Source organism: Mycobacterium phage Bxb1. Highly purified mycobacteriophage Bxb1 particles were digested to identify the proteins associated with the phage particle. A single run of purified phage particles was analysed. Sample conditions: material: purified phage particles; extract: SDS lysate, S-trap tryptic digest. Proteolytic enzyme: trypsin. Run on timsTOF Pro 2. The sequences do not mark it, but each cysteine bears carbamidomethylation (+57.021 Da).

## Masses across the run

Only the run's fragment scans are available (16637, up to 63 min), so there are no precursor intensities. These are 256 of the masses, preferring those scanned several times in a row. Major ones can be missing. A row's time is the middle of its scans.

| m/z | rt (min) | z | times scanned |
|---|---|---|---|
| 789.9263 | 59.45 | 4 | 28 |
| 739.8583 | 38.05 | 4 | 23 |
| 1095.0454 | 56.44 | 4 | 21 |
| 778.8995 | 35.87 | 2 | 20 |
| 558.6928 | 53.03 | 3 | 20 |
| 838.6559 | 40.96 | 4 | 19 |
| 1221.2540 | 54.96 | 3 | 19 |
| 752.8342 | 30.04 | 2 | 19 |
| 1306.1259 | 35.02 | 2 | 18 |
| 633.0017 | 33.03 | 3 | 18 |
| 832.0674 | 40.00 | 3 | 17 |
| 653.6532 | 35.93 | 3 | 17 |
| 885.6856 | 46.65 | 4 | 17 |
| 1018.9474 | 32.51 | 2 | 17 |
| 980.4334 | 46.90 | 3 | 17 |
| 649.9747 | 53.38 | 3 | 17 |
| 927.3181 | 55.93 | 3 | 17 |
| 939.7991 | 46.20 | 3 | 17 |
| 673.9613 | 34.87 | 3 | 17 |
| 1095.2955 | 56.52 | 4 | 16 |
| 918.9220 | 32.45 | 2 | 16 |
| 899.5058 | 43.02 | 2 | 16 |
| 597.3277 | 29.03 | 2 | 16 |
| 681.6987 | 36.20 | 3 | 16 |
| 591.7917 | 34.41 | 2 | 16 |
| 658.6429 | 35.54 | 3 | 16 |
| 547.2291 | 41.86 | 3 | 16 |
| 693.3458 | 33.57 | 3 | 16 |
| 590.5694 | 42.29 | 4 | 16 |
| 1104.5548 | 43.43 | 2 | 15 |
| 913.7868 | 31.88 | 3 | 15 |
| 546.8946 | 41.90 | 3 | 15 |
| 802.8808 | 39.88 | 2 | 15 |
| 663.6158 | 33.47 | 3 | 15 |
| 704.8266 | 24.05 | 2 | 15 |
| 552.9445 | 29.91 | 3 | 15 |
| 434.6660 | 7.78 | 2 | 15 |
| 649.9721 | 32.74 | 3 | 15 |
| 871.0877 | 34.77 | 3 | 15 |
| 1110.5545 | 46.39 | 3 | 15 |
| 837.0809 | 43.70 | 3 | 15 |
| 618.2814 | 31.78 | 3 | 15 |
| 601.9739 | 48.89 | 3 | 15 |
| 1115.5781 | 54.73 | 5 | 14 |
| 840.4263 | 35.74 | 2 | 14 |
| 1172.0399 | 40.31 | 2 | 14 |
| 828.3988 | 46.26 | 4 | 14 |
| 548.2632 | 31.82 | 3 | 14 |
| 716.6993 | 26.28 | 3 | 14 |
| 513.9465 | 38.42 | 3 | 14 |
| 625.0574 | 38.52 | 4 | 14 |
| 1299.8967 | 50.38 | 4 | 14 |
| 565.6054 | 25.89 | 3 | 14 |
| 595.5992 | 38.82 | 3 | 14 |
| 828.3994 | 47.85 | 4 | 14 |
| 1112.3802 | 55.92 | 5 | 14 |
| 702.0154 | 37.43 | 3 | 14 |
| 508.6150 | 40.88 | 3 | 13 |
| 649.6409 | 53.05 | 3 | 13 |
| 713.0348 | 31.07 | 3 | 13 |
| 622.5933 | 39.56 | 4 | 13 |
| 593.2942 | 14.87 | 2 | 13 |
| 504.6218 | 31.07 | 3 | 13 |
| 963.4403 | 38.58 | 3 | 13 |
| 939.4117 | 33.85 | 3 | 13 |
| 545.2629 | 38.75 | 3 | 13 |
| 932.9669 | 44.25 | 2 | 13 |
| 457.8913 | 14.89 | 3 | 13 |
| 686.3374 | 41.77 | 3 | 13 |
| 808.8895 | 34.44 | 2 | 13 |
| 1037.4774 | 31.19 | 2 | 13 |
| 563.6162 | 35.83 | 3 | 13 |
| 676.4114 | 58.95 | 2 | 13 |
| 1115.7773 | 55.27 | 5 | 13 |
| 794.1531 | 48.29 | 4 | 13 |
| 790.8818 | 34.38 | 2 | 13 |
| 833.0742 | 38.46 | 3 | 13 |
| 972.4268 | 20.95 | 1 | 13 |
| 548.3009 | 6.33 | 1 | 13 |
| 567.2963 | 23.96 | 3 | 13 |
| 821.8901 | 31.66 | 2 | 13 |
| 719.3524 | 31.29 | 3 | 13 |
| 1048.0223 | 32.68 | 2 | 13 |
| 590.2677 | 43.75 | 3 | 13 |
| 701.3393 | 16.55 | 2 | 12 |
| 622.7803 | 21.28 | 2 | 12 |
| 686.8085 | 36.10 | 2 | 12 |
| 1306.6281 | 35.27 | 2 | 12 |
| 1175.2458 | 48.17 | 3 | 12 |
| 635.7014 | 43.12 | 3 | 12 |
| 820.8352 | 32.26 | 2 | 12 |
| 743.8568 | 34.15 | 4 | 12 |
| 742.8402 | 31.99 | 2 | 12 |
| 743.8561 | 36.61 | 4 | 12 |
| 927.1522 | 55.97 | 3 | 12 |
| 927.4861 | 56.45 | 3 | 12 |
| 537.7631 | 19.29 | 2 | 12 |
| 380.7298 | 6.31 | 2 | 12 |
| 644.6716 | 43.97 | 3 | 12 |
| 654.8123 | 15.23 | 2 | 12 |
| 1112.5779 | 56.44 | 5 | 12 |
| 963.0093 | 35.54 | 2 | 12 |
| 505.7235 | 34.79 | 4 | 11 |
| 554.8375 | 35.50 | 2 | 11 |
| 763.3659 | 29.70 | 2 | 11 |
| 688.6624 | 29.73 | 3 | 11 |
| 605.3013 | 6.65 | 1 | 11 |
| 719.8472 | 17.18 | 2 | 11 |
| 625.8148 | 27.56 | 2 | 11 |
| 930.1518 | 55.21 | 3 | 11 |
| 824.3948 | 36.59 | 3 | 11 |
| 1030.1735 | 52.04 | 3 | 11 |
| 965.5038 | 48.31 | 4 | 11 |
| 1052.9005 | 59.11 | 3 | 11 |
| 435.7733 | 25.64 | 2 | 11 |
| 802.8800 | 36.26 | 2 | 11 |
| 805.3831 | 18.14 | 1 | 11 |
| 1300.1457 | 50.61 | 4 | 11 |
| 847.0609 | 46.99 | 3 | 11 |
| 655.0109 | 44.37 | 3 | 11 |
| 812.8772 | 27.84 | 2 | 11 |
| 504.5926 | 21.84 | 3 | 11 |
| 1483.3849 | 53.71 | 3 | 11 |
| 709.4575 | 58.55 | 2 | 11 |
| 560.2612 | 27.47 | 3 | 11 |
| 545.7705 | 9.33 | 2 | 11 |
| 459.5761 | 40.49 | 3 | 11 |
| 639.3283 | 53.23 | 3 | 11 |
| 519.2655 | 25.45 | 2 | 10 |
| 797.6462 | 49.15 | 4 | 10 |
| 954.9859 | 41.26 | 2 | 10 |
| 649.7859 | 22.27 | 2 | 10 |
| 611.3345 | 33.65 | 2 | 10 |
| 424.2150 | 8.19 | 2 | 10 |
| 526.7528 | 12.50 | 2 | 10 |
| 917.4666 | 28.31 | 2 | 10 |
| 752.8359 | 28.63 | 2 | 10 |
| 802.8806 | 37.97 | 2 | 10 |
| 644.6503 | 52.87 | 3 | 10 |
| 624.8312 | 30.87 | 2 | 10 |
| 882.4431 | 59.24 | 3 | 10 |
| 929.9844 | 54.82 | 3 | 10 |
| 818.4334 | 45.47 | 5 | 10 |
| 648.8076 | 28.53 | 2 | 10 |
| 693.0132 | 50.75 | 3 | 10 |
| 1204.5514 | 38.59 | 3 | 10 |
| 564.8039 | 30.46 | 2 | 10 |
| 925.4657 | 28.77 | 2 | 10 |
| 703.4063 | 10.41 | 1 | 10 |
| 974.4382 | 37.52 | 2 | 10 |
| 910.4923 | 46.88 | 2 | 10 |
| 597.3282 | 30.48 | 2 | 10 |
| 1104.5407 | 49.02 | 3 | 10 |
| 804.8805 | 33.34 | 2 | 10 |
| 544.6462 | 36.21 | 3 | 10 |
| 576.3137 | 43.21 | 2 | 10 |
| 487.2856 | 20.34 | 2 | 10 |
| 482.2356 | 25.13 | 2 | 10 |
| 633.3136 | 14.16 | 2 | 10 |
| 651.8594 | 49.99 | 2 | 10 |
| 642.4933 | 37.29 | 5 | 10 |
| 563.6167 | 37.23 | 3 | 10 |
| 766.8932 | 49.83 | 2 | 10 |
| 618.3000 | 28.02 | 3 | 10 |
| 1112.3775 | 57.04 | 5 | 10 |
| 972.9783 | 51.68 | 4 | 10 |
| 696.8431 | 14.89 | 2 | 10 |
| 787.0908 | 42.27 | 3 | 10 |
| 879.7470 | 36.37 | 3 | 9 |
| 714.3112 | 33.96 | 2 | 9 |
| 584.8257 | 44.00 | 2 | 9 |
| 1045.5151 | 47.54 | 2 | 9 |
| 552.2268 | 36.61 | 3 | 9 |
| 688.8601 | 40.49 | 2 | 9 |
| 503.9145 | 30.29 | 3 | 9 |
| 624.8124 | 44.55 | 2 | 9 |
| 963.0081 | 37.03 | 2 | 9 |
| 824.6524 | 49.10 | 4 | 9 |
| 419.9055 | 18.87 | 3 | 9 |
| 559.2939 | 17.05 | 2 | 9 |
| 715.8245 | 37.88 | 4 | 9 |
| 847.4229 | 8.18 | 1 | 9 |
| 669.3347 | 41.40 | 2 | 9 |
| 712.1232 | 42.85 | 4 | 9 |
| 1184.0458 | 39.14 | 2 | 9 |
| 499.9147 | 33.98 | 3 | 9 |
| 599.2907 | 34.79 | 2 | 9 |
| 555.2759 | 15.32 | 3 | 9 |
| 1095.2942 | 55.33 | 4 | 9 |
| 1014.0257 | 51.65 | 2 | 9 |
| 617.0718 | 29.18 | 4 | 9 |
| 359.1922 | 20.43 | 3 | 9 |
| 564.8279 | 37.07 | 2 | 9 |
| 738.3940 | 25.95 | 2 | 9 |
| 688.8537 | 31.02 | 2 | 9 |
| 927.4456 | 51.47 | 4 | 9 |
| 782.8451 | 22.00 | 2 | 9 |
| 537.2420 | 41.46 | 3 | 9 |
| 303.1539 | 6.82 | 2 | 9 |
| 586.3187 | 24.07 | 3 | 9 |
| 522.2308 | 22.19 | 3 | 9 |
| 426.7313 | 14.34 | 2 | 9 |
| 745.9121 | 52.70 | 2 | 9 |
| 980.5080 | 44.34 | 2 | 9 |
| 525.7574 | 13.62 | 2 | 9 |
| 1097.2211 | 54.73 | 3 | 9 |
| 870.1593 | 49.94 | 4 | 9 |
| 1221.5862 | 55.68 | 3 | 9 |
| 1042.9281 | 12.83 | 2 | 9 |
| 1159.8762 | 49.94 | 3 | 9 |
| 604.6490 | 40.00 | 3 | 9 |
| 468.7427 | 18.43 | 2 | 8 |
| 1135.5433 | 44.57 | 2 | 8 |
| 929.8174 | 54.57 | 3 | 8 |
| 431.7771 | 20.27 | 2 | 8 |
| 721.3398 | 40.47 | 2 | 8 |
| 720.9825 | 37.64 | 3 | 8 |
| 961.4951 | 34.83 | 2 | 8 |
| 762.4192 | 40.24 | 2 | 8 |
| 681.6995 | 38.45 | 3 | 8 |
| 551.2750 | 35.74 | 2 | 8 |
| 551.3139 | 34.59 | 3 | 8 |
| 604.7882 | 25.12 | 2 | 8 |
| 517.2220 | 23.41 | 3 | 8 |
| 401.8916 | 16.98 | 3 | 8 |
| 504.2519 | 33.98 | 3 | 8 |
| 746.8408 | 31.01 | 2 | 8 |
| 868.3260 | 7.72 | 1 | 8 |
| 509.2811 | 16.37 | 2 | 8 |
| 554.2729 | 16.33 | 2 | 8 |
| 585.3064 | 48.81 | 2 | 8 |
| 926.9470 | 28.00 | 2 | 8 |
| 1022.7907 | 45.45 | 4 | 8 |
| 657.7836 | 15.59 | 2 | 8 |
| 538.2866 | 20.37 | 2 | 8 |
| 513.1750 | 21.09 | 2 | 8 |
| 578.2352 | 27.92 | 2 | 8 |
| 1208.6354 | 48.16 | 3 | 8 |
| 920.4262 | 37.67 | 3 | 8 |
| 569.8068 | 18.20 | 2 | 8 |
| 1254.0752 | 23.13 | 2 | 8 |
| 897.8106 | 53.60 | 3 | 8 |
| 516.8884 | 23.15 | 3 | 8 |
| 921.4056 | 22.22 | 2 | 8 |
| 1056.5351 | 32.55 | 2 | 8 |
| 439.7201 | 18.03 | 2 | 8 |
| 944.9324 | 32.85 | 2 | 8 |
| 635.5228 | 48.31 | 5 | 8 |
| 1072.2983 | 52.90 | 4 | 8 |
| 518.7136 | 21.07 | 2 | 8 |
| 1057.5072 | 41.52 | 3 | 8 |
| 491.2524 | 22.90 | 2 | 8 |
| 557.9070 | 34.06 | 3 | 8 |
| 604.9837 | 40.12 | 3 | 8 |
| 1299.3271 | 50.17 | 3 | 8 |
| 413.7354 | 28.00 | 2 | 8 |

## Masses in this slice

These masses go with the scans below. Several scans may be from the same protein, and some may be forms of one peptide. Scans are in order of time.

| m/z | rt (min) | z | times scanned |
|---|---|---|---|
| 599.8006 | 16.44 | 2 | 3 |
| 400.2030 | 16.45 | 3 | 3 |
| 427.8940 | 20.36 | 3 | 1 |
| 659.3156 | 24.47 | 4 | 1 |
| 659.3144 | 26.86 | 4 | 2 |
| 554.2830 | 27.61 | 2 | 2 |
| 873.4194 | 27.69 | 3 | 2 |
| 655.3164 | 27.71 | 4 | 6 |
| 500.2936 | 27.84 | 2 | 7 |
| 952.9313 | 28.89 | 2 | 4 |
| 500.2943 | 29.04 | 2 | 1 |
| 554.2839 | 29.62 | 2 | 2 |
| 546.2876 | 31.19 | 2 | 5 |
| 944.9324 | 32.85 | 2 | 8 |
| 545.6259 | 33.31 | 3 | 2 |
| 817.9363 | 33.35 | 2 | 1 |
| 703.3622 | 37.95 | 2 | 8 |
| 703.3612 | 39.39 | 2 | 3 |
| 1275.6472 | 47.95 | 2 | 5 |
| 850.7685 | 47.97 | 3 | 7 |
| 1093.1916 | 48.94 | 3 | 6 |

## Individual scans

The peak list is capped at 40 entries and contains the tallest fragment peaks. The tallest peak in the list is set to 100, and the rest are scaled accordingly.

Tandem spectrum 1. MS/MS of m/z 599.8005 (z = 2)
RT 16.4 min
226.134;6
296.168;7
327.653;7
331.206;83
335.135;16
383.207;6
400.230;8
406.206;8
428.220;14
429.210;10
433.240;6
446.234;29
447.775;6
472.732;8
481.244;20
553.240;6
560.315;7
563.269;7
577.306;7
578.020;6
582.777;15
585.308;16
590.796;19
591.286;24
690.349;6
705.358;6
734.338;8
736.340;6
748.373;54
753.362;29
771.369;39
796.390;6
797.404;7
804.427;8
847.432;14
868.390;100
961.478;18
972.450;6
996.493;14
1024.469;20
Assigned peaks: 331.206 [y3 +GVR] | 446.234 [y4 +N(deam)] | 383.207 [y6++ +YR] | 335.135 [b3 +GYN] | 753.362 [b6 +VYR] | 868.390 [b7 +N(deam)] | 1024.469 [b9 +GV] | 428.220 [y4-H2O] | 429.210 [y4-NH3] | 585.308 [y5-NH3] | 748.373 [y6-NH3] | 847.432 [y7-NH3] | 961.478 [y8-NH3] | 481.244 [y8-NH3++] | 736.340 [b6-NH3] | 590.796 [precursor-H2O++] | 591.286 [precursor-NH3++]
Leading candidate: GYNVYRN(deam)GVR [99%]

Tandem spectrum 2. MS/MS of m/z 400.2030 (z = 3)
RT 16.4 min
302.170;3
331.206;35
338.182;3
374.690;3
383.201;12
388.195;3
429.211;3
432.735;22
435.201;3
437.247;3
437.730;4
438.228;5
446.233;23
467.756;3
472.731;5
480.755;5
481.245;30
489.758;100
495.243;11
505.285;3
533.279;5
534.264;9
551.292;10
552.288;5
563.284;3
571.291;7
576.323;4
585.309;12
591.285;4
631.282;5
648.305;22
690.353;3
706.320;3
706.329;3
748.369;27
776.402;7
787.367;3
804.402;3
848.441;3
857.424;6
Same neutral mass as scan 1, in a different charge state and at about the same time. The peaks in common include scan 1's y3, y4 and y6++.
Assigned peaks: 331.206 [y3 +GVR] | 446.233 [y4 +N(deam)] | 383.201 [y6++ +YR] | 432.735 [y7++ +V] | 489.758 [y8++ +N] | 571.291 [y9++ +Y] | 585.309 [y5-NH3] | 748.369 [y6-NH3] | 374.690 [y6-NH3++] | 481.245 [y8-NH3++] | 533.279 [int. NVYR] | 534.264 [int. VYRN(deam)]
Leading candidate: GYNVYRN(deam)GVR [98%]

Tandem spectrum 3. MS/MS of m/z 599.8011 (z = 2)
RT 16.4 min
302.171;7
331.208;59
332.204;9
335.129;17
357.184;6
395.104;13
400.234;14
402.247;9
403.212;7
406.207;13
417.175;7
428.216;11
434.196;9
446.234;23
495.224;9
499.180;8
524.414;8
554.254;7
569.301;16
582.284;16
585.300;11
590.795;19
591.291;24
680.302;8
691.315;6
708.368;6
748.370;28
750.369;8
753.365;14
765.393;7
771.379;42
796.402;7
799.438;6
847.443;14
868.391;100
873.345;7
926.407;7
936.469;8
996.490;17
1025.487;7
The same precursor as scan 1 and at about the same time. Recurring here: that scan's b3, b6, b7, y3 and y4.
Assigned peaks: 331.208 [y3 +GVR] | 446.234 [y4 +N(deam)] | 765.393 [y6 +YR] | 335.129 [b3 +GYN] | 434.196 [b4 +V] | 753.365 [b6 +YR] | 868.391 [b7 +N(deam)] | 748.370 [y6-NH3] | 847.443 [y7-NH3] | 417.175 [b4-NH3] | 406.207 [a4] | 590.795 [precursor-H2O++] | 591.291 [precursor-NH3++]
Leading candidate: GYNVYRN(deam)GVR [65%]

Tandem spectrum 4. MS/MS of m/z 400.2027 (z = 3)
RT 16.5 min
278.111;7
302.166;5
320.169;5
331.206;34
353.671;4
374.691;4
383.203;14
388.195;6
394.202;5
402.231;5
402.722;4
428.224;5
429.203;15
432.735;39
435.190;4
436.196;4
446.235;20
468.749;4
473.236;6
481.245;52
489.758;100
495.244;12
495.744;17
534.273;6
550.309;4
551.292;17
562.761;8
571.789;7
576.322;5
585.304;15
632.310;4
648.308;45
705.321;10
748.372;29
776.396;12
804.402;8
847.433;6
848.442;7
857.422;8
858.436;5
Same neutral mass as scan 1, at another charge and at about the same time. The peaks in common include that scan's y3, y4 and y6++.
Assigned peaks: 331.206 [y3 +GVR] | 446.235 [y4 +N(deam)] | 383.203 [y6++ +YR] | 432.735 [y7++ +V] | 489.758 [y8++ +N] | 428.224 [y4-H2O] | 429.203 [y4-NH3] | 585.304 [y5-NH3] | 748.372 [y6-NH3] | 374.691 [y6-NH3++] | 847.433 [y7-NH3] | 481.245 [y8-NH3++] | 394.202 [precursor-H2O+++] | 278.111 [int. YN] | 320.169 [int. YR]
Leading candidate: GYNVYRN(deam)GVR [98%]

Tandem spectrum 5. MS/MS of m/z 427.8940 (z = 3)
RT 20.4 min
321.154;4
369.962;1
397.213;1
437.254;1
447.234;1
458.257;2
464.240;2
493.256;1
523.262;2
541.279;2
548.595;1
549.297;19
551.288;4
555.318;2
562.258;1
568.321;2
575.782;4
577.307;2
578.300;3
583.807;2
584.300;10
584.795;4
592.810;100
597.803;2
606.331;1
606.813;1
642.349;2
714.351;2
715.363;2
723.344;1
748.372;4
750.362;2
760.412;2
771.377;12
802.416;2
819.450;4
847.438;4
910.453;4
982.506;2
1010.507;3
Assigned peaks: 437.254 [y3 +VYR] | 551.288 [y4 +N] | 714.351 [y5 +Y] | 771.377 [y6 +G] | 464.240 [y7++ +R] | 549.297 [y9++ +GL] | 592.810 [y10++ +S] | 568.321 [b6] | 321.154 [y2-NH3] | 910.453 [y7-NH3] | 583.807 [y10-H2O++] | 584.300 [y10-NH3++]
Leading candidate: PSGLRGYNVYR [99%]

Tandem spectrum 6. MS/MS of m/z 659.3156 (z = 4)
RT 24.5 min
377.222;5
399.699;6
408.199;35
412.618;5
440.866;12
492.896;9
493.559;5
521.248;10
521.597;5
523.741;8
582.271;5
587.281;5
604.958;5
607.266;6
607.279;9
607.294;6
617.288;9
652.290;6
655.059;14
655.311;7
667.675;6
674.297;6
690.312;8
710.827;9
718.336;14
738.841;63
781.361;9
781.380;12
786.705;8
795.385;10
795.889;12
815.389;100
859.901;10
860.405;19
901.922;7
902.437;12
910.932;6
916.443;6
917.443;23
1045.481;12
Assigned peaks: 617.288 [y5] | 718.336 [y6 +T] | 815.389 [y7 +P] | 408.199 [y7++] | 916.443 [y8 +T] | 1045.481 [b10] | 587.281 [b12++ +GA] | 440.866 [b13+++ +M(ox)] | 738.841 [b15++ +VG] | 492.896 [b15+++] | 795.385 [b16++ +I] | 859.901 [b17++ +E] | 607.294 [b18+++ +T] | 652.290 [b13-NH3++] | 901.922 [b18-NH3++] | 655.059 [precursor-NH3++++] | 655.311 [precursor-NH3++++ iso1] | 795.889 [b16++ iso1] | 860.405 [b17++ iso1]
Leading candidate: MKPTSGKEADGAM(ox)VGIETPTGSYYK [60%]; alternatively M(ox)KPTSGKEADGAMVGIETPTGSYYK [30%]

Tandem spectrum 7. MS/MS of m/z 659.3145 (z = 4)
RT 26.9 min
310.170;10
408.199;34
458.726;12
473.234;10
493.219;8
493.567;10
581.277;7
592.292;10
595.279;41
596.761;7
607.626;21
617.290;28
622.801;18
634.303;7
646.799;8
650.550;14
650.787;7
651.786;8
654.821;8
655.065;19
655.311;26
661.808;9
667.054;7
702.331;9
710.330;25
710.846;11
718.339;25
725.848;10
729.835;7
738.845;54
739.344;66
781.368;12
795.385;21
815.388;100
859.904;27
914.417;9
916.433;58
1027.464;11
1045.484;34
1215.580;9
Assigned peaks: 473.234 [y3 +YYK] | 617.290 [y5 +GS] | 718.339 [y6 +T] | 815.388 [y7 +P] | 408.199 [y7++] | 916.433 [y8 +T] | 458.726 [y8++] | 1045.484 [y9 +E] | 1215.580 [y11 +GI] | 595.279 [b12++] | 710.330 [b14++ +MV] | 738.845 [b15++ +G] | 795.385 [b16++ +I] | 859.904 [b17++ +E] | 1027.464 [y9-H2O] | 651.786 [b13-H2O++] | 729.835 [b15-H2O++] | 654.821 [precursor-H2O++++] | 655.065 [precursor-NH3++++] | 655.311 [precursor-NH3++++ iso1] | 739.344 [b15++ iso1]
Leading candidate: M(ox)KPTSGKEADGAMVGIETPTGSYYK [90%]

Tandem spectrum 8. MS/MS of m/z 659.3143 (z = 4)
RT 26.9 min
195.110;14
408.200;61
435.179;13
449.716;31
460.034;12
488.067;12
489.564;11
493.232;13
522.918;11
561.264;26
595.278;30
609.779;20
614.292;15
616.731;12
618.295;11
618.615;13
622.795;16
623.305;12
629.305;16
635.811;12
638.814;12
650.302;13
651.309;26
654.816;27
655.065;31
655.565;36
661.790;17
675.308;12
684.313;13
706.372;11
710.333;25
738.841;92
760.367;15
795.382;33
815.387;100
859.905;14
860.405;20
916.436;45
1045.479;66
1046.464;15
Same precursor as scan 7 and at about the same time. The peaks in common include that scan's b14++, b15++, b16++, b17++, y7, y7++, y8 and y9.
Assigned peaks: 815.387 [y7] | 408.200 [y7++] | 916.436 [y8 +T] | 1045.479 [y9 +E] | 561.264 [b5] | 618.295 [b6 +G] | 595.278 [b12++] | 710.333 [b14++ +MV] | 738.841 [b15++ +G] | 795.382 [b16++ +I] | 859.905 [b17++ +E] | 449.716 [y8-H2O++] | 654.816 [precursor-H2O++++] | 655.065 [precursor-NH3++++] | 860.405 [b17++ iso1]
Leading candidate: M(ox)KPTSGKEADGAMVGIETPTGSYYK [90%]

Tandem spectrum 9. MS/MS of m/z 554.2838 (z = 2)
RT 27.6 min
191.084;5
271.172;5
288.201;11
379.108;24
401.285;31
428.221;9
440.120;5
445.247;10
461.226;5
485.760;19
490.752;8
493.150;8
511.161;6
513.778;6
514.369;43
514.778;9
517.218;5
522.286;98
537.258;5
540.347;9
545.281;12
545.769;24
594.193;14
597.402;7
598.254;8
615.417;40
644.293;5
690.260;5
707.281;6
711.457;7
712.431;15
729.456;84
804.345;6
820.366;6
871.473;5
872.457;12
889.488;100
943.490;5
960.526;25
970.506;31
Assigned peaks: 288.201 [y2 +LR] | 401.285 [y3 +L] | 514.369 [y4 +L] | 615.417 [y5 +T] | 729.456 [y6 +N] | 889.488 [y7 +C] | 445.247 [y7++] | 960.526 [y8 +A] | 379.108 [b3 +M(ox)AC] | 493.150 [b4 +N] | 594.193 [b5 +T] | 707.281 [b6 +L] | 820.366 [b7 +L] | 271.172 [y2-NH3] | 597.402 [y5-H2O] | 712.431 [y6-NH3] | 871.473 [y7-H2O] | 872.457 [y7-NH3] | 943.490 [y8-NH3] | 690.260 [b6-NH3] | 191.084 [a2] | 522.286 [precursor-CH4SO++] | 545.281 [precursor-H2O++] | 545.769 [precursor-NH3++]
Leading candidate: M(ox)ACNTLLLR [99%]

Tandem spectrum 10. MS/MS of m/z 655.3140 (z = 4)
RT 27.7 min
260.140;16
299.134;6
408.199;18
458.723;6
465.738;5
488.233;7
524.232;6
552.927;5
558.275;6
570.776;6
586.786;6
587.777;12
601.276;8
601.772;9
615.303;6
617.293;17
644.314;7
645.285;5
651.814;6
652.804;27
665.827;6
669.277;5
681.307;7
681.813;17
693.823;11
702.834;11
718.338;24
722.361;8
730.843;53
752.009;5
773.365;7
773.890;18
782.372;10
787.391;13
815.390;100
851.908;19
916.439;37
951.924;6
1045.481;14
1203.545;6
Against scan 8, this peptide measures about 16.00 Da lighter. The peaks in common include scan 8's y7, y7++ and y8. Shifted by that mass, divided by the ion's charge: scan 8's b15++ to 730.843, b16++ to 787.391, b17++ to 851.908.
Assigned peaks: 617.293 [y5] | 718.338 [y6 +T] | 815.390 [y7 +P] | 408.199 [y7++] | 916.439 [y8 +T] | 458.723 [y8++] | 260.140 [b2 +MK] | 465.738 [b9++] | 652.804 [b13++] | 730.843 [b15++ +VG] | 787.391 [b16++ +I] | 851.908 [b17++ +E] | 570.776 [y10-H2O++] | 693.823 [b14-NH3++]
Leading candidate: MKPTSGKEADGAMVGIETPTGSYYK [90%]

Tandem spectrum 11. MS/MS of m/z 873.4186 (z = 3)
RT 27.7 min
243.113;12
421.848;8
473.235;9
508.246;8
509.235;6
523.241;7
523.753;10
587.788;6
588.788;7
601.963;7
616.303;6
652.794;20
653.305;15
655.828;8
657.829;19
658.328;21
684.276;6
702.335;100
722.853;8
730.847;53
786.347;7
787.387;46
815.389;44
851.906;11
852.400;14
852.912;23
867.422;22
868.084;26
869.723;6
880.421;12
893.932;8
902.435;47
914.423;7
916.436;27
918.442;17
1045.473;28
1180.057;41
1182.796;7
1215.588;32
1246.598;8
The same neutral mass as scan 10, in a different charge state and at about the same time. Recurring here: that scan's b13++, b15++, b16++, b17++, y7 and y8.
Assigned peaks: 473.235 [y3 +YYK] | 815.389 [y7] | 916.436 [y8 +T] | 1045.473 [y9 +E] | 523.241 [y9++] | 1215.588 [y11 +GI] | 657.829 [y12++ +V] | 880.421 [y17++] | 1180.057 [y23++] | 652.794 [b13++] | 702.335 [b14++ +V] | 730.847 [b15++ +G] | 787.387 [b16++ +I] | 851.906 [b17++ +E] | 902.435 [b18++ +T] | 243.113 [b2-NH3] | 893.932 [b18-NH3++] | 867.422 [precursor-H2O+++] | 658.328 [y12++ iso1] | 852.400 [b17++ iso1]
Leading candidate: MKPTSGKEADGAMVGIETPTGSYYK [90%]

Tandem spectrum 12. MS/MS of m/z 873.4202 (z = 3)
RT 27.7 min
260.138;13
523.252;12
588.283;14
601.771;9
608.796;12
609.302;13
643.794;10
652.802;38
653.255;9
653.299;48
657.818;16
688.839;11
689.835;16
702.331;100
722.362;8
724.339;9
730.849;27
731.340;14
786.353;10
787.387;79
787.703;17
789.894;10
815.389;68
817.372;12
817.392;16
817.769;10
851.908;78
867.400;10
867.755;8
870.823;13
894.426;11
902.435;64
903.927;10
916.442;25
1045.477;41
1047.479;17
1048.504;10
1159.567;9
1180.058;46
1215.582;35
The same precursor as scan 11 and at about the same time. Recurring here: scan 11's b16++, b17++, b18++, y7, y8, y9, y11 and y23++.
Assigned peaks: 815.389 [y7] | 916.442 [y8 +T] | 1045.477 [y9 +E] | 1215.582 [y11 +GI] | 1180.058 [y23++] | 260.138 [b2 +MK] | 523.252 [b10++] | 652.802 [b13++ +GAM] | 702.331 [b14++ +V] | 730.849 [b15++ +G] | 787.387 [b16++ +I] | 851.908 [b17++ +E] | 902.435 [b18++ +T] | 643.794 [b13-H2O++] | 867.755 [precursor-NH3+++] | 653.299 [b13++ iso1]
Leading candidate: MKPTSGKEADGAMVGIETPTGSYYK [90%]

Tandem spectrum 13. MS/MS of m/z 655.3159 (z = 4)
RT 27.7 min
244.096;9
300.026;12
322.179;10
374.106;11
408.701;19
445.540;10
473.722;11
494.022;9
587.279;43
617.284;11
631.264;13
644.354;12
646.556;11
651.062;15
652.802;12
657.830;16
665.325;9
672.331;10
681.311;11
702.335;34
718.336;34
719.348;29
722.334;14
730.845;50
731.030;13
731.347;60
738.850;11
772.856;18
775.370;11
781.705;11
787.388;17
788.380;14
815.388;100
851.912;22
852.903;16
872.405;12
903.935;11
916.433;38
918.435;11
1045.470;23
The same neutral mass as scan 11, in a different charge state and at about the same time. Shared peaks include scan 11's b14++, b15++, b16++, b17++, y7, y8, y9 and y12++.
Assigned peaks: 617.284 [y5] | 718.336 [y6 +T] | 815.388 [y7 +P] | 916.433 [y8 +T] | 1045.470 [y9 +E] | 657.830 [y12++ +VGI] | 587.279 [b12++] | 652.802 [b13++ +M] | 702.335 [b14++ +V] | 730.845 [b15++ +G] | 787.388 [b16++ +I] | 851.912 [b17++ +E] | 722.334 [b15-NH3++] | 651.062 [precursor-NH3++++] | 731.347 [b15++ iso1]
Leading candidate: MKPTSGKEADGAMVGIETPTGSYYK [90%]

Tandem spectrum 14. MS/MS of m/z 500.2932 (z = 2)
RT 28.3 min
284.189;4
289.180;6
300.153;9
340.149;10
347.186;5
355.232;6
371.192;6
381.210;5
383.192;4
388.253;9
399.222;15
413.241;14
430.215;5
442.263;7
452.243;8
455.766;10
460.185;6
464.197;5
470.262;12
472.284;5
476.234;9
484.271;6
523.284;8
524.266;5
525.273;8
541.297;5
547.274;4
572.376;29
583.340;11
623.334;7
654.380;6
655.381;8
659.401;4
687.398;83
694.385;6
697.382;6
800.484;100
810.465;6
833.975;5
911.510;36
Assigned peaks: 388.253 [y4] | 572.376 [y6 +AL] | 687.398 [y7 +D] | 800.484 [y8 +I] | 911.510 [y9-NH3] | 455.766 [y9-H2O++] | 694.385 [b7-NH3] | 300.153 [int. IDA] | 355.232 [int. ALVA] | 399.222 [int. DALV] | 413.241 [int. IDAL]
Leading candidate: AQIDALVAAK [90%]

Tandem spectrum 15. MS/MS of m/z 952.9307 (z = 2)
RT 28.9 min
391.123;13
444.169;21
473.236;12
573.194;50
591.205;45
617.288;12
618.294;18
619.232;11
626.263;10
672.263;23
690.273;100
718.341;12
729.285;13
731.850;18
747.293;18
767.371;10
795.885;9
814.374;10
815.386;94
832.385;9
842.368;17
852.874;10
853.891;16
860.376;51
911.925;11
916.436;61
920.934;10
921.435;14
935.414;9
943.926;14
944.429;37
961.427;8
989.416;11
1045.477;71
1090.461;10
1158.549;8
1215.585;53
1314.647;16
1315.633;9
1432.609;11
Relative to scan 8, the neutral mass is about 729.38 Da lighter. Shared peaks include scan 8's y7, y8 and y9.
Assigned peaks: 473.236 [y3 +YYK] | 617.288 [y5 +GS] | 718.341 [y6 +T] | 815.386 [y7 +P] | 916.436 [y8 +T] | 1045.477 [y9 +E] | 1158.549 [y10 +I] | 1215.585 [y11 +G] | 1314.647 [y12 +V] | 444.169 [b5] | 591.205 [b6 +M(ox)] | 690.273 [b7 +V] | 747.293 [b8 +G] | 860.376 [b9 +I] | 989.416 [b10 +E] | 1090.461 [b11 +T] | 1432.609 [b15] | 573.194 [b6-H2O] | 672.263 [b7-H2O] | 729.285 [b8-H2O] | 842.368 [b9-H2O] | 832.385 [a9] | 961.427 [a10] | 943.926 [precursor-H2O++] | 391.123 [int. DGAM(ox)]
Leading candidate: EADGAM(ox)VGIETPTGSYYK [99%]

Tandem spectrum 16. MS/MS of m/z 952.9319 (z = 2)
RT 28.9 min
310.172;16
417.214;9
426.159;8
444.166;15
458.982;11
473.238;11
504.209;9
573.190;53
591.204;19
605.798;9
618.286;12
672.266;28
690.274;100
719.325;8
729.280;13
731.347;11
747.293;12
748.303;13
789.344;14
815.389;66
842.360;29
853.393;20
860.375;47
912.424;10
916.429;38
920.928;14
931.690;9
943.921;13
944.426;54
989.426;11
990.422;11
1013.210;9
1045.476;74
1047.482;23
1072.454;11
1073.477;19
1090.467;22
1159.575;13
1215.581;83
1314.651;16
Same precursor as scan 15 and at about the same time. Recurring here: scan 15's b10, b11, y3, y7, y8, y9, y11 and y12.
Assigned peaks: 310.172 [y2 +YK] | 473.238 [y3 +Y] | 815.389 [y7] | 916.429 [y8 +T] | 1045.476 [y9 +E] | 1215.581 [y11 +GI] | 1314.651 [y12 +V] | 731.347 [y13++ +M(ox)] | 444.166 [b5] | 591.204 [b6 +M(ox)] | 690.274 [b7 +V] | 747.293 [b8 +G] | 860.375 [b9 +I] | 989.426 [b10 +E] | 1090.467 [b11 +T] | 426.159 [b5-H2O] | 573.190 [b6-H2O] | 672.266 [b7-H2O] | 729.280 [b8-H2O] | 842.360 [b9-H2O] | 1072.454 [b11-H2O] | 920.928 [precursor-CH4SO++] | 943.921 [precursor-H2O++] | 417.214 [int. M(ox)VGI] | 990.422 [b10 iso1]
Leading candidate: EADGAM(ox)VGIETPTGSYYK [99%]

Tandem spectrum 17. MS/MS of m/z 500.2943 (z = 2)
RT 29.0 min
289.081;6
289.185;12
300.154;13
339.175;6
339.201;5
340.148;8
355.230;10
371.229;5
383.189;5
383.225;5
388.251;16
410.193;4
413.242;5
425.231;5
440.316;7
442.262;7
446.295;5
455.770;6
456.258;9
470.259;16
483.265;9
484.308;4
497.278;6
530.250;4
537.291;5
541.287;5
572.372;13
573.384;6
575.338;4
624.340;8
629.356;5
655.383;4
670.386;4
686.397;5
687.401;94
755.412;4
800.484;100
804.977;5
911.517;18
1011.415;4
Same precursor as scan 14. Shared peaks include scan 14's y4, y6, y7 and y8.
Assigned peaks: 289.185 [y3 +AAK] | 388.251 [y4 +V] | 572.372 [y6 +AL] | 687.401 [y7 +D] | 800.484 [y8 +I] | 371.229 [y4-NH3] | 484.308 [y5-NH3] | 911.517 [y9-NH3] | 455.770 [y9-H2O++] | 456.258 [y9-NH3++] | 300.154 [int. IDA] | 355.230 [int. ALVA]
Leading candidate: AQIDALVAAK [99%]

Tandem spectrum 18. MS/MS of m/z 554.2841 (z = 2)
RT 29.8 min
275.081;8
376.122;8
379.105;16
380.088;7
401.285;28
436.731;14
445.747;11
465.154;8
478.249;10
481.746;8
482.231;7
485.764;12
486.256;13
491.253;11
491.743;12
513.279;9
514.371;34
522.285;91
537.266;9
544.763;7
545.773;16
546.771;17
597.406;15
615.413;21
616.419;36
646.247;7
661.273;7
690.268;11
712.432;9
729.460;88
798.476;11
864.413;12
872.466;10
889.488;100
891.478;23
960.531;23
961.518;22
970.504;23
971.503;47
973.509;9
The same precursor as scan 9, but 2 min later. Recurring here: scan 9's b3, y3, y4, y5, y6, y7 and y8.
Assigned peaks: 401.285 [y3 +LLR] | 514.371 [y4 +L] | 615.413 [y5 +T] | 729.460 [y6 +N] | 889.488 [y7 +C] | 960.531 [y8 +A] | 379.105 [b3 +M(ox)AC] | 597.406 [y5-H2O] | 712.432 [y6-NH3] | 872.466 [y7-NH3] | 436.731 [y7-NH3++] | 690.268 [b6-NH3] | 522.285 [precursor-CH4SO++] | 545.773 [precursor-NH3++] | 275.081 [int. CN]
Leading candidate: M(ox)ACNTLLLR [99%]

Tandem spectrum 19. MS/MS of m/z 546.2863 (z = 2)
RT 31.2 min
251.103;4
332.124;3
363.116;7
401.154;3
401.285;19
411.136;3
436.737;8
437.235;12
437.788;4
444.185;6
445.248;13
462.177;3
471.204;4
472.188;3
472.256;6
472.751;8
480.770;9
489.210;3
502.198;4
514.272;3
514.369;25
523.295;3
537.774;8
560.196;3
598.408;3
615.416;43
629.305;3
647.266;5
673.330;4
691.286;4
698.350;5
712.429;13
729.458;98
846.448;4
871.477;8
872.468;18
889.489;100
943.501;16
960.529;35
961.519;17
Against scan 9, the neutral mass is about 16.00 Da lighter. Shared peaks include that scan's y3, y4, y5, y6, y7, y7++ and y8. Moved by the same mass: scan 9's b3 to 363.116, b6 to 691.286.
Assigned peaks: 401.285 [y3 +LLR] | 514.369 [y4 +L] | 615.416 [y5 +T] | 729.458 [y6 +N] | 889.489 [y7 +C] | 445.248 [y7++] | 960.529 [y8 +A] | 480.770 [y8++] | 363.116 [b3 +MAC] | 691.286 [b6 +NTL] | 712.429 [y6-NH3] | 871.477 [y7-H2O] | 872.468 [y7-NH3] | 436.737 [y7-NH3++] | 943.501 [y8-NH3] | 472.256 [y8-NH3++] | 560.196 [b5-H2O] | 537.774 [precursor-NH3++] | 489.210 [int. CNTL]
Leading candidate: MACNTLLLR [99%]

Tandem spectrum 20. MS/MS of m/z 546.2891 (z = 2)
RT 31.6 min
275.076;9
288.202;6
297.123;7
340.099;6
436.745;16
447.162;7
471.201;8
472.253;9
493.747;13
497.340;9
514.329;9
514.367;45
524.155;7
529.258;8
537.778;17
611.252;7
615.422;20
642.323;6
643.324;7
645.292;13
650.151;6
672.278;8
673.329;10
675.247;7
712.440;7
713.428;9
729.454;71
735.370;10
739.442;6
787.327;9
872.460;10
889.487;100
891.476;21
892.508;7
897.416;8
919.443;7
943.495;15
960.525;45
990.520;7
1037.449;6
Same precursor as scan 19 and at about the same time. The peaks in common include scan 19's y4, y5, y6, y7 and y8.
Assigned peaks: 288.202 [y2 +LR] | 514.367 [y4 +LL] | 615.422 [y5 +T] | 729.454 [y6 +N] | 889.487 [y7 +C] | 960.525 [y8 +A] | 497.340 [y4-NH3] | 712.440 [y6-NH3] | 872.460 [y7-NH3] | 943.495 [y8-NH3] | 472.253 [y8-NH3++] | 537.778 [precursor-NH3++] | 447.162 [int. ACNT]
Leading candidate: MACNTLLLR [99%]

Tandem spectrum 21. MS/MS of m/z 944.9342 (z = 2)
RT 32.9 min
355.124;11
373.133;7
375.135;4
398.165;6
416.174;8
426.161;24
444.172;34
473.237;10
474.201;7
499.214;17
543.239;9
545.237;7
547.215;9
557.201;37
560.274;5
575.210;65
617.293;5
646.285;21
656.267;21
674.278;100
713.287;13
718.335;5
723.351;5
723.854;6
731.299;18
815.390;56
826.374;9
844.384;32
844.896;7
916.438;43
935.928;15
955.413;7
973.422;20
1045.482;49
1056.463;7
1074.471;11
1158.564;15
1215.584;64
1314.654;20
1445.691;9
Compared with scan 15, the neutral mass is about 15.99 Da lighter. Recurring here: that scan's y5, y6, y7, y8, y9, y10, y11 and y12. Shifted by that mass: scan 15's b6 to 575.210, b7 to 674.278, b8 to 731.299, b9 to 844.384, b10 to 973.422.
Assigned peaks: 473.237 [y3 +YYK] | 560.274 [y4 +S] | 617.293 [y5 +G] | 718.335 [y6 +T] | 815.390 [y7 +P] | 916.438 [y8 +T] | 1045.482 [y9 +E] | 1158.564 [y10 +I] | 1215.584 [y11 +G] | 1314.654 [y12 +V] | 1445.691 [y13 +M] | 723.351 [y13++] | 844.896 [y16++ +DGA] | 373.133 [b4] | 444.172 [b5 +A] | 575.210 [b6 +M] | 674.278 [b7 +V] | 731.299 [b8 +G] | 844.384 [b9 +I] | 973.422 [b10 +E] | 1074.471 [b11 +T] | 543.239 [y4-NH3] | 355.124 [b4-H2O] | 426.161 [b5-H2O] | 557.201 [b6-H2O] | 656.267 [b7-H2O] | 713.287 [b8-H2O] | 826.374 [b9-H2O] | 955.413 [b10-H2O] | 1056.463 [b11-H2O] | 416.174 [a5] | 547.215 [a6] | 646.285 [a7] | 935.928 [precursor-H2O++] | 723.854 [y13++ iso1]
Leading candidate: EADGAMVGIETPTGSYYK [99%]

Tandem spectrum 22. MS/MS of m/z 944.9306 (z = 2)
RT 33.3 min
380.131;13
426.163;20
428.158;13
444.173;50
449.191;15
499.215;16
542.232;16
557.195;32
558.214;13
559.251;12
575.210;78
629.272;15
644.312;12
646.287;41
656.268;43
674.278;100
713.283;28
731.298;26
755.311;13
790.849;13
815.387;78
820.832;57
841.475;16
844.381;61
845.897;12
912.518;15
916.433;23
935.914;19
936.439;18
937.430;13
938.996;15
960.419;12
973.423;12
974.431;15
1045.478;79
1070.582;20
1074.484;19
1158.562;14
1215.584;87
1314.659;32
The same precursor as scan 21 and at about the same time. Recurring here: that scan's b10, b11, y7, y8, y9, y10, y11 and y12.
Assigned peaks: 815.387 [y7] | 916.433 [y8 +T] | 1045.478 [y9 +E] | 1158.562 [y10 +I] | 1215.584 [y11 +G] | 1314.659 [y12 +V] | 444.173 [b5] | 575.210 [b6 +M] | 674.278 [b7 +V] | 731.298 [b8 +G] | 844.381 [b9 +I] | 973.423 [b10 +E] | 1074.484 [b11 +T] | 426.163 [b5-H2O] | 557.195 [b6-H2O] | 656.268 [b7-H2O] | 713.283 [b8-H2O] | 646.287 [a7] | 935.914 [precursor-H2O++]
Leading candidate: EADGAMVGIETPTGSYYK [90%]

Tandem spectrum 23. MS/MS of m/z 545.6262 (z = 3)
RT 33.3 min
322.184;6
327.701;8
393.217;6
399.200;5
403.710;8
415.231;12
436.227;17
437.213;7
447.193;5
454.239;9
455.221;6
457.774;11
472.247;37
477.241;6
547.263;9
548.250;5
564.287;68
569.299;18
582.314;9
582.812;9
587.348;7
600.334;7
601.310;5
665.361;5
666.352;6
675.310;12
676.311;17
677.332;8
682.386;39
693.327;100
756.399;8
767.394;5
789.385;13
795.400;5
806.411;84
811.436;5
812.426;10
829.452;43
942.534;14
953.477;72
Assigned peaks: 322.184 [y2 +FR] | 436.227 [y3 +N] | 564.287 [y4 +Q] | 693.327 [y5 +E] | 806.411 [y6 +L] | 403.710 [y6++] | 953.477 [y7 +F] | 477.241 [y7++] | 582.314 [y9++ +PL] | 472.247 [b4] | 569.299 [b5 +P] | 682.386 [b6 +L] | 829.452 [b7 +F] | 415.231 [b7++] | 942.534 [b8 +L] | 547.263 [y4-NH3] | 675.310 [y5-H2O] | 676.311 [y5-NH3] | 789.385 [y6-NH3] | 454.239 [b4-H2O] | 455.221 [b4-NH3] | 665.361 [b6-NH3] | 811.436 [b7-H2O] | 812.426 [b7-NH3] | 600.334 [int. PLFLE] | 582.812 [y9++ iso1]
Leading candidate: TKNQPLFLEQNFR [99%]

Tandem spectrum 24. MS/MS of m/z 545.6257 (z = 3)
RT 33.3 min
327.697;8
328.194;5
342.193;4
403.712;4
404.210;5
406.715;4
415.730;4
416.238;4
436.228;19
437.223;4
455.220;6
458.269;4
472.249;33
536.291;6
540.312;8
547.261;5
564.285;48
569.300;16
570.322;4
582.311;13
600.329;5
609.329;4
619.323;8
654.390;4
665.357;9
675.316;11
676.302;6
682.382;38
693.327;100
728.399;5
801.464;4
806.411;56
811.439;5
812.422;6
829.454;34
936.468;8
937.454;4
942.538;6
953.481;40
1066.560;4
Same precursor as scan 23 and at about the same time. The peaks in common include scan 23's b8, y3, y4, y5, y6, y6++, y7 and y9++.
Assigned peaks: 436.228 [y3 +NFR] | 564.285 [y4 +Q] | 693.327 [y5 +E] | 806.411 [y6 +L] | 403.712 [y6++] | 953.481 [y7 +F] | 1066.560 [y8 +L] | 582.311 [y9++ +P] | 472.249 [b4] | 569.300 [b5 +P] | 682.382 [b6 +L] | 829.454 [b7 +F] | 942.538 [b8 +L] | 536.291 [b9++ +E] | 600.329 [b10++ +Q] | 547.261 [y4-NH3] | 675.316 [y5-H2O] | 676.302 [y5-NH3] | 455.220 [b4-NH3] | 665.357 [b6-NH3] | 811.439 [b7-H2O] | 812.422 [b7-NH3] | 406.715 [b7-NH3++] | 654.390 [a6] | 728.399 [int. PLFLEQ]
Leading candidate: TKNQPLFLEQNFR [99%]

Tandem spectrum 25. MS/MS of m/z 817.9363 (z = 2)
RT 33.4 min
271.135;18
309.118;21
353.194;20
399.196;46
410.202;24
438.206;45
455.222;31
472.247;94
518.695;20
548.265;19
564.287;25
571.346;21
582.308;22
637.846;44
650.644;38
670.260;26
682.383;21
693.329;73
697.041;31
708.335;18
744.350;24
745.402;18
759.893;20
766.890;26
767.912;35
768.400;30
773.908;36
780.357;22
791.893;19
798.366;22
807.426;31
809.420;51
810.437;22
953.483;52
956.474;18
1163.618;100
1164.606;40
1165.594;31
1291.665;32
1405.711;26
Same neutral mass as scan 23, in a different charge state and at about the same time. Recurring here: that scan's b4, b6, y4, y5, y7 and y9++.
Assigned peaks: 564.287 [y4] | 693.329 [y5 +E] | 953.483 [y7 +FL] | 1163.618 [y9 +PL] | 582.308 [y9++] | 1291.665 [y10 +Q] | 1405.711 [y11 +N] | 472.247 [b4] | 682.383 [b6 +PL] | 455.222 [b4-NH3] | 809.420 [precursor-NH3++]
Leading candidate: TKNQPLFLEQNFR [99%]

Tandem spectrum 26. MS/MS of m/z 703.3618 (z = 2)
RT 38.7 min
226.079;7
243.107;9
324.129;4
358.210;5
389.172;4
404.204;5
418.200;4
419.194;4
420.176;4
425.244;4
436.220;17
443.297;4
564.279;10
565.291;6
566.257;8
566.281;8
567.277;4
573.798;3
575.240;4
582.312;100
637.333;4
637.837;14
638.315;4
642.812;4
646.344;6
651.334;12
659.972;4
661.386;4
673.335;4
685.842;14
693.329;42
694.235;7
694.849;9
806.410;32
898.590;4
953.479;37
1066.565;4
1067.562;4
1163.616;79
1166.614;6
Against scan 24, the neutral mass is about 229.15 Da lighter. Shared peaks include that scan's y5, y6, y7, y8 and y9++. Moved by the same mass: that scan's b4 to 243.107 (b2 here).
Assigned peaks: 693.329 [y5] | 806.410 [y6 +L] | 953.479 [y7 +F] | 1066.565 [y8 +L] | 1163.616 [y9 +P] | 582.312 [y9++] | 646.344 [y10++ +Q] | 243.107 [b2 +NQ] | 573.798 [y9-NH3++] | 637.333 [y10-H2O++] | 226.079 [b2-NH3] | 436.220 [b4-NH3] | 694.849 [precursor-NH3++] | 358.210 [int. PLF] | 1067.562 [y8 iso1]
Leading candidate: NQPLFLEQNFR [99%]

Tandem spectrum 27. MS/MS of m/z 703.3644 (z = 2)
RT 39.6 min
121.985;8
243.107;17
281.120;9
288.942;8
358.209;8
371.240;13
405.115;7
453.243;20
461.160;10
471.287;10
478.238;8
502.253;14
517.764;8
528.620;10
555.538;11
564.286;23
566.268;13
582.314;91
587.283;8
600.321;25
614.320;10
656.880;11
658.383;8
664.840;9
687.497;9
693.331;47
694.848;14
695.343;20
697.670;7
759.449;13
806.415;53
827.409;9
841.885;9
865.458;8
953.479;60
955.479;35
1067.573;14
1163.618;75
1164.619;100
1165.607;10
The same precursor as scan 26. Recurring here: scan 26's b2, y5, y6, y7, y9 and y9++.
Assigned peaks: 564.286 [y4] | 693.331 [y5 +E] | 806.415 [y6 +L] | 953.479 [y7 +F] | 1163.618 [y9 +PL] | 582.314 [y9++] | 243.107 [b2 +NQ] | 453.243 [b4 +PL] | 600.321 [b5 +F] | 694.848 [precursor-NH3++] | 358.209 [int. PLF] | 695.343 [precursor-NH3++ iso1] | 1164.619 [y9 iso1]
Leading candidate: NQPLFLEQNFR [99%]

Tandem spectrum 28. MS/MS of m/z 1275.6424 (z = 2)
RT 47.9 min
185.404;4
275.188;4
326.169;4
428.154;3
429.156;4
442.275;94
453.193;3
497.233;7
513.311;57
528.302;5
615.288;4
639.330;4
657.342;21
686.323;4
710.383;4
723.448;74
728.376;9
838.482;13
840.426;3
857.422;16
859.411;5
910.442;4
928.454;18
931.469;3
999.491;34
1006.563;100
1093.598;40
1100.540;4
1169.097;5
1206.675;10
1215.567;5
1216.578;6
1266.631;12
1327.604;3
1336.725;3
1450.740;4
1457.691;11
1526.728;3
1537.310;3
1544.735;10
Assigned peaks: 442.275 [y4] | 513.311 [y5 +A] | 723.448 [y7 +PL] | 838.482 [y8 +D] | 1006.563 [y10 +PA] | 1093.598 [y11 +S] | 1206.675 [y12 +L] | 1450.740 [y14 +DE] | 528.302 [b5] | 657.342 [b6 +E] | 728.376 [b7 +A] | 857.422 [b8 +E] | 928.454 [b9 +A] | 999.491 [b10 +A] | 1100.540 [b11 +T] | 1215.567 [b12 +D] | 1457.691 [b14 +EL] | 1544.735 [b15 +S] | 639.330 [b6-H2O] | 910.442 [b9-H2O] | 1526.728 [b15-H2O] | 1266.631 [precursor-H2O++] | 326.169 [int. DPL] | 1216.578 [b12 iso1]
Leading candidate: TLAELEAEAATDELSPADPLAPAVR [99%]

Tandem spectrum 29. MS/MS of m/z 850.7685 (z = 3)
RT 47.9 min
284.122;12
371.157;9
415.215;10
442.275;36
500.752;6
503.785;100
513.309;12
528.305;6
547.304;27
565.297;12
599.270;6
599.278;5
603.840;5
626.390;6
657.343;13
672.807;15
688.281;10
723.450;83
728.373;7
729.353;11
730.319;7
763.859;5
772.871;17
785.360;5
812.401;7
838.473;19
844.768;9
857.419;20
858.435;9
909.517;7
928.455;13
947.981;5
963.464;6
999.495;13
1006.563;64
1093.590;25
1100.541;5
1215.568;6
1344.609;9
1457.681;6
The same neutral mass as scan 28, at another charge and at about the same time. Recurring here: scan 28's b12, b14, y4, y5, y7, y8, y10 and y11.
Assigned peaks: 442.275 [y4] | 513.309 [y5 +A] | 626.390 [y6 +L] | 723.450 [y7 +P] | 838.473 [y8 +D] | 909.517 [y9 +A] | 1006.563 [y10 +P] | 503.785 [y10++] | 1093.590 [y11 +S] | 547.304 [y11++] | 603.840 [y12++ +L] | 415.215 [b4] | 528.305 [b5 +L] | 657.343 [b6 +E] | 728.373 [b7 +A] | 857.419 [b8 +E] | 928.455 [b9 +A] | 999.495 [b10 +A] | 1100.541 [b11 +T] | 1215.568 [b12 +D] | 1344.609 [b13 +E] | 1457.681 [b14 +L] | 844.768 [precursor-H2O+++] | 284.122 [int. PAD] | 371.157 [int. SPAD] | 565.297 [int. PADPLA]
Leading candidate: TLAELEAEAATDELSPADPLAPAVR [99%]

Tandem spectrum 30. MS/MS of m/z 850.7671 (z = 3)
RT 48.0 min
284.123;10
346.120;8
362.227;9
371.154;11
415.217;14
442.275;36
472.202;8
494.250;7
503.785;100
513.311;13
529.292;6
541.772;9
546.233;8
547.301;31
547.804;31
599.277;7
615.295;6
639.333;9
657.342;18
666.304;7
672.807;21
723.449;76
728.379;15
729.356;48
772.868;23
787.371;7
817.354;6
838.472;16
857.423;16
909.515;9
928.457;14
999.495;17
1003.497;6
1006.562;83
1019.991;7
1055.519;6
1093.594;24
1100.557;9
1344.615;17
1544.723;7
Same precursor as scan 29 and at about the same time. Shared peaks include scan 29's y5, y7, y8, y9, y10, y10++, y11 and y11++.
Assigned peaks: 442.275 [y4] | 513.311 [y5 +A] | 723.449 [y7 +PL] | 362.227 [y7++] | 838.472 [y8 +D] | 909.515 [y9 +A] | 1006.562 [y10 +P] | 503.785 [y10++] | 1093.594 [y11 +S] | 547.301 [y11++] | 415.217 [b4] | 657.342 [b6 +LE] | 728.379 [b7 +A] | 857.423 [b8 +E] | 928.457 [b9 +A] | 999.495 [b10 +A] | 1344.615 [b13 +TDE] | 1544.723 [b15 +LS] | 639.333 [b6-H2O] | 284.123 [int. PAD] | 346.120 [int. TDE] | 371.154 [int. SPAD] | 547.804 [y11++ iso1]
Leading candidate: TLAELEAEAATDELSPADPLAPAVR [99%]

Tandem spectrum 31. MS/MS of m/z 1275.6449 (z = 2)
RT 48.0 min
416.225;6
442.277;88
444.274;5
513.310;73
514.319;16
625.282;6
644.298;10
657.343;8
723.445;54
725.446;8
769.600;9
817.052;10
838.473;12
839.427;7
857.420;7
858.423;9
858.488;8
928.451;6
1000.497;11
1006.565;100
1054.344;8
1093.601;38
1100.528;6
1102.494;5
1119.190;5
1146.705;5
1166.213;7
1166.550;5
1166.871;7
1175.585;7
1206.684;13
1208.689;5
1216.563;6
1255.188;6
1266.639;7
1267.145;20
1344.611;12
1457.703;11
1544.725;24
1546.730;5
The same neutral mass as scan 30, at another charge and at about the same time. Recurring here: scan 30's b13, b15, y4, y5, y7, y8, y10 and y11.
Assigned peaks: 442.277 [y4] | 513.310 [y5 +A] | 723.445 [y7 +PL] | 838.473 [y8 +D] | 1006.565 [y10 +PA] | 1093.601 [y11 +S] | 1206.684 [y12 +L] | 657.343 [b6] | 857.420 [b8 +AE] | 928.451 [b9 +A] | 1100.528 [b11 +AT] | 1344.611 [b13 +DE] | 1457.703 [b14 +L] | 1544.725 [b15 +S] | 839.427 [b8-H2O] | 1266.639 [precursor-H2O++] | 1267.145 [precursor-NH3++]
Leading candidate: TLAELEAEAATDELSPADPLAPAVR [90%]

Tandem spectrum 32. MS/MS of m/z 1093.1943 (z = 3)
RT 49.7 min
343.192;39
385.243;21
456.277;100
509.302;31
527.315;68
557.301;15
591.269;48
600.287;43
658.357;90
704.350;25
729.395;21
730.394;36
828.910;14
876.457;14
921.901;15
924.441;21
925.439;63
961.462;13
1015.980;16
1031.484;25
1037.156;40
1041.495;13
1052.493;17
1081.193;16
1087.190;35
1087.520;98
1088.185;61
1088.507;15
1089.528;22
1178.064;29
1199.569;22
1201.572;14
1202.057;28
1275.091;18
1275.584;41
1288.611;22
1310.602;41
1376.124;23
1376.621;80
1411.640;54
Assigned peaks: 1199.569 [y9] | 600.287 [y9++] | 658.357 [b12++] | 1031.484 [b18-NH3++] | 1087.190 [precursor-H2O+++] | 1087.520 [precursor-NH3+++]
Leading candidate: LAVMVLRWSDGSYLEDQDMWRM(ox)SGIFR [20%]; alternatively LAVMVLRWSDGSYLEDQDM(ox)WRMSGIFR [10%]

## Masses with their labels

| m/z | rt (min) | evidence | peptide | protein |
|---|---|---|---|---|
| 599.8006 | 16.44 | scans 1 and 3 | GYNVYRN(deam)GVR | Minor tail protein (Q9B091) |
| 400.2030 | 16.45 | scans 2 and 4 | GYNVYRN(deam)GVR | Minor tail protein (Q9B091) |
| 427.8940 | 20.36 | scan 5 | PSGLRGYNVYR | Minor tail protein (Q9B091) |
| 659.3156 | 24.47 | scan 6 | MKPTSGKEADGAM(ox)VGIETPTGSYYK (site uncertain) | Minor tail protein (Q9B091) |
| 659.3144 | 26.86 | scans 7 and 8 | M(ox)KPTSGKEADGAMVGIETPTGSYYK | Minor tail protein (Q9B091) |
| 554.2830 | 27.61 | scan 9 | M(ox)ACNTLLLR | Minor tail protein (Q9B091) |
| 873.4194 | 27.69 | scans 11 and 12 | MKPTSGKEADGAMVGIETPTGSYYK | Minor tail protein (Q9B091) |
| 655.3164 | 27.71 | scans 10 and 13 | MKPTSGKEADGAMVGIETPTGSYYK | Minor tail protein (Q9B091) |
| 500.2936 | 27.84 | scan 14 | AQIDALVAAK | Minor tail protein (Q9B091) |
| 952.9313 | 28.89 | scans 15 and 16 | EADGAM(ox)VGIETPTGSYYK | Minor tail protein (Q9B091) |
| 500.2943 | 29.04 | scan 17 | AQIDALVAAK | Minor tail protein (Q9B091) |
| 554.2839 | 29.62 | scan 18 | M(ox)ACNTLLLR | Minor tail protein (Q9B091) |
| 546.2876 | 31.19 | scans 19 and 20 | MACNTLLLR | Minor tail protein (Q9B091) |
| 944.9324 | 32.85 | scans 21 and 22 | EADGAMVGIETPTGSYYK | Minor tail protein (Q9B091) |
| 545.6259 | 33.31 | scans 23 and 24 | TKNQPLFLEQNFR | Minor tail protein (Q9B091) |
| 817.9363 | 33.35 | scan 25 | TKNQPLFLEQNFR | Minor tail protein (Q9B091) |
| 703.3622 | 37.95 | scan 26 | NQPLFLEQNFR | Minor tail protein (Q9B091) |
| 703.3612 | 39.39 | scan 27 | NQPLFLEQNFR | Minor tail protein (Q9B091) |
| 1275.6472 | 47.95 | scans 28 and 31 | TLAELEAEAATDELSPADPLAPAVR | Minor tail protein (Q9B091) |
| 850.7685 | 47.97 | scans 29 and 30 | TLAELEAEAATDELSPADPLAPAVR | Minor tail protein (Q9B091) |
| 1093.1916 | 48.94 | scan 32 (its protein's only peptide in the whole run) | LAVMVLRWSDGSYLEDQDMWRM(ox)SGIFR (only a guess) | lacZ, if the peptide is right (rests on one peptide) |

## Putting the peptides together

- Scans 1, 2, 4, 5, 6, 7, 8, 9, 10, 11, 12, 13, 14, 15, 16, 17, 18, 19, 20, 21, 22, 23, 24, 25, 26, 27, 28, 29, 30 and 31: 9 peptides of Minor tail protein (30, Q9B091). These scans cover residues 2-16, 59-118, 125-137 and 144-152 of its 496 residues. Scan 3 may belong here too.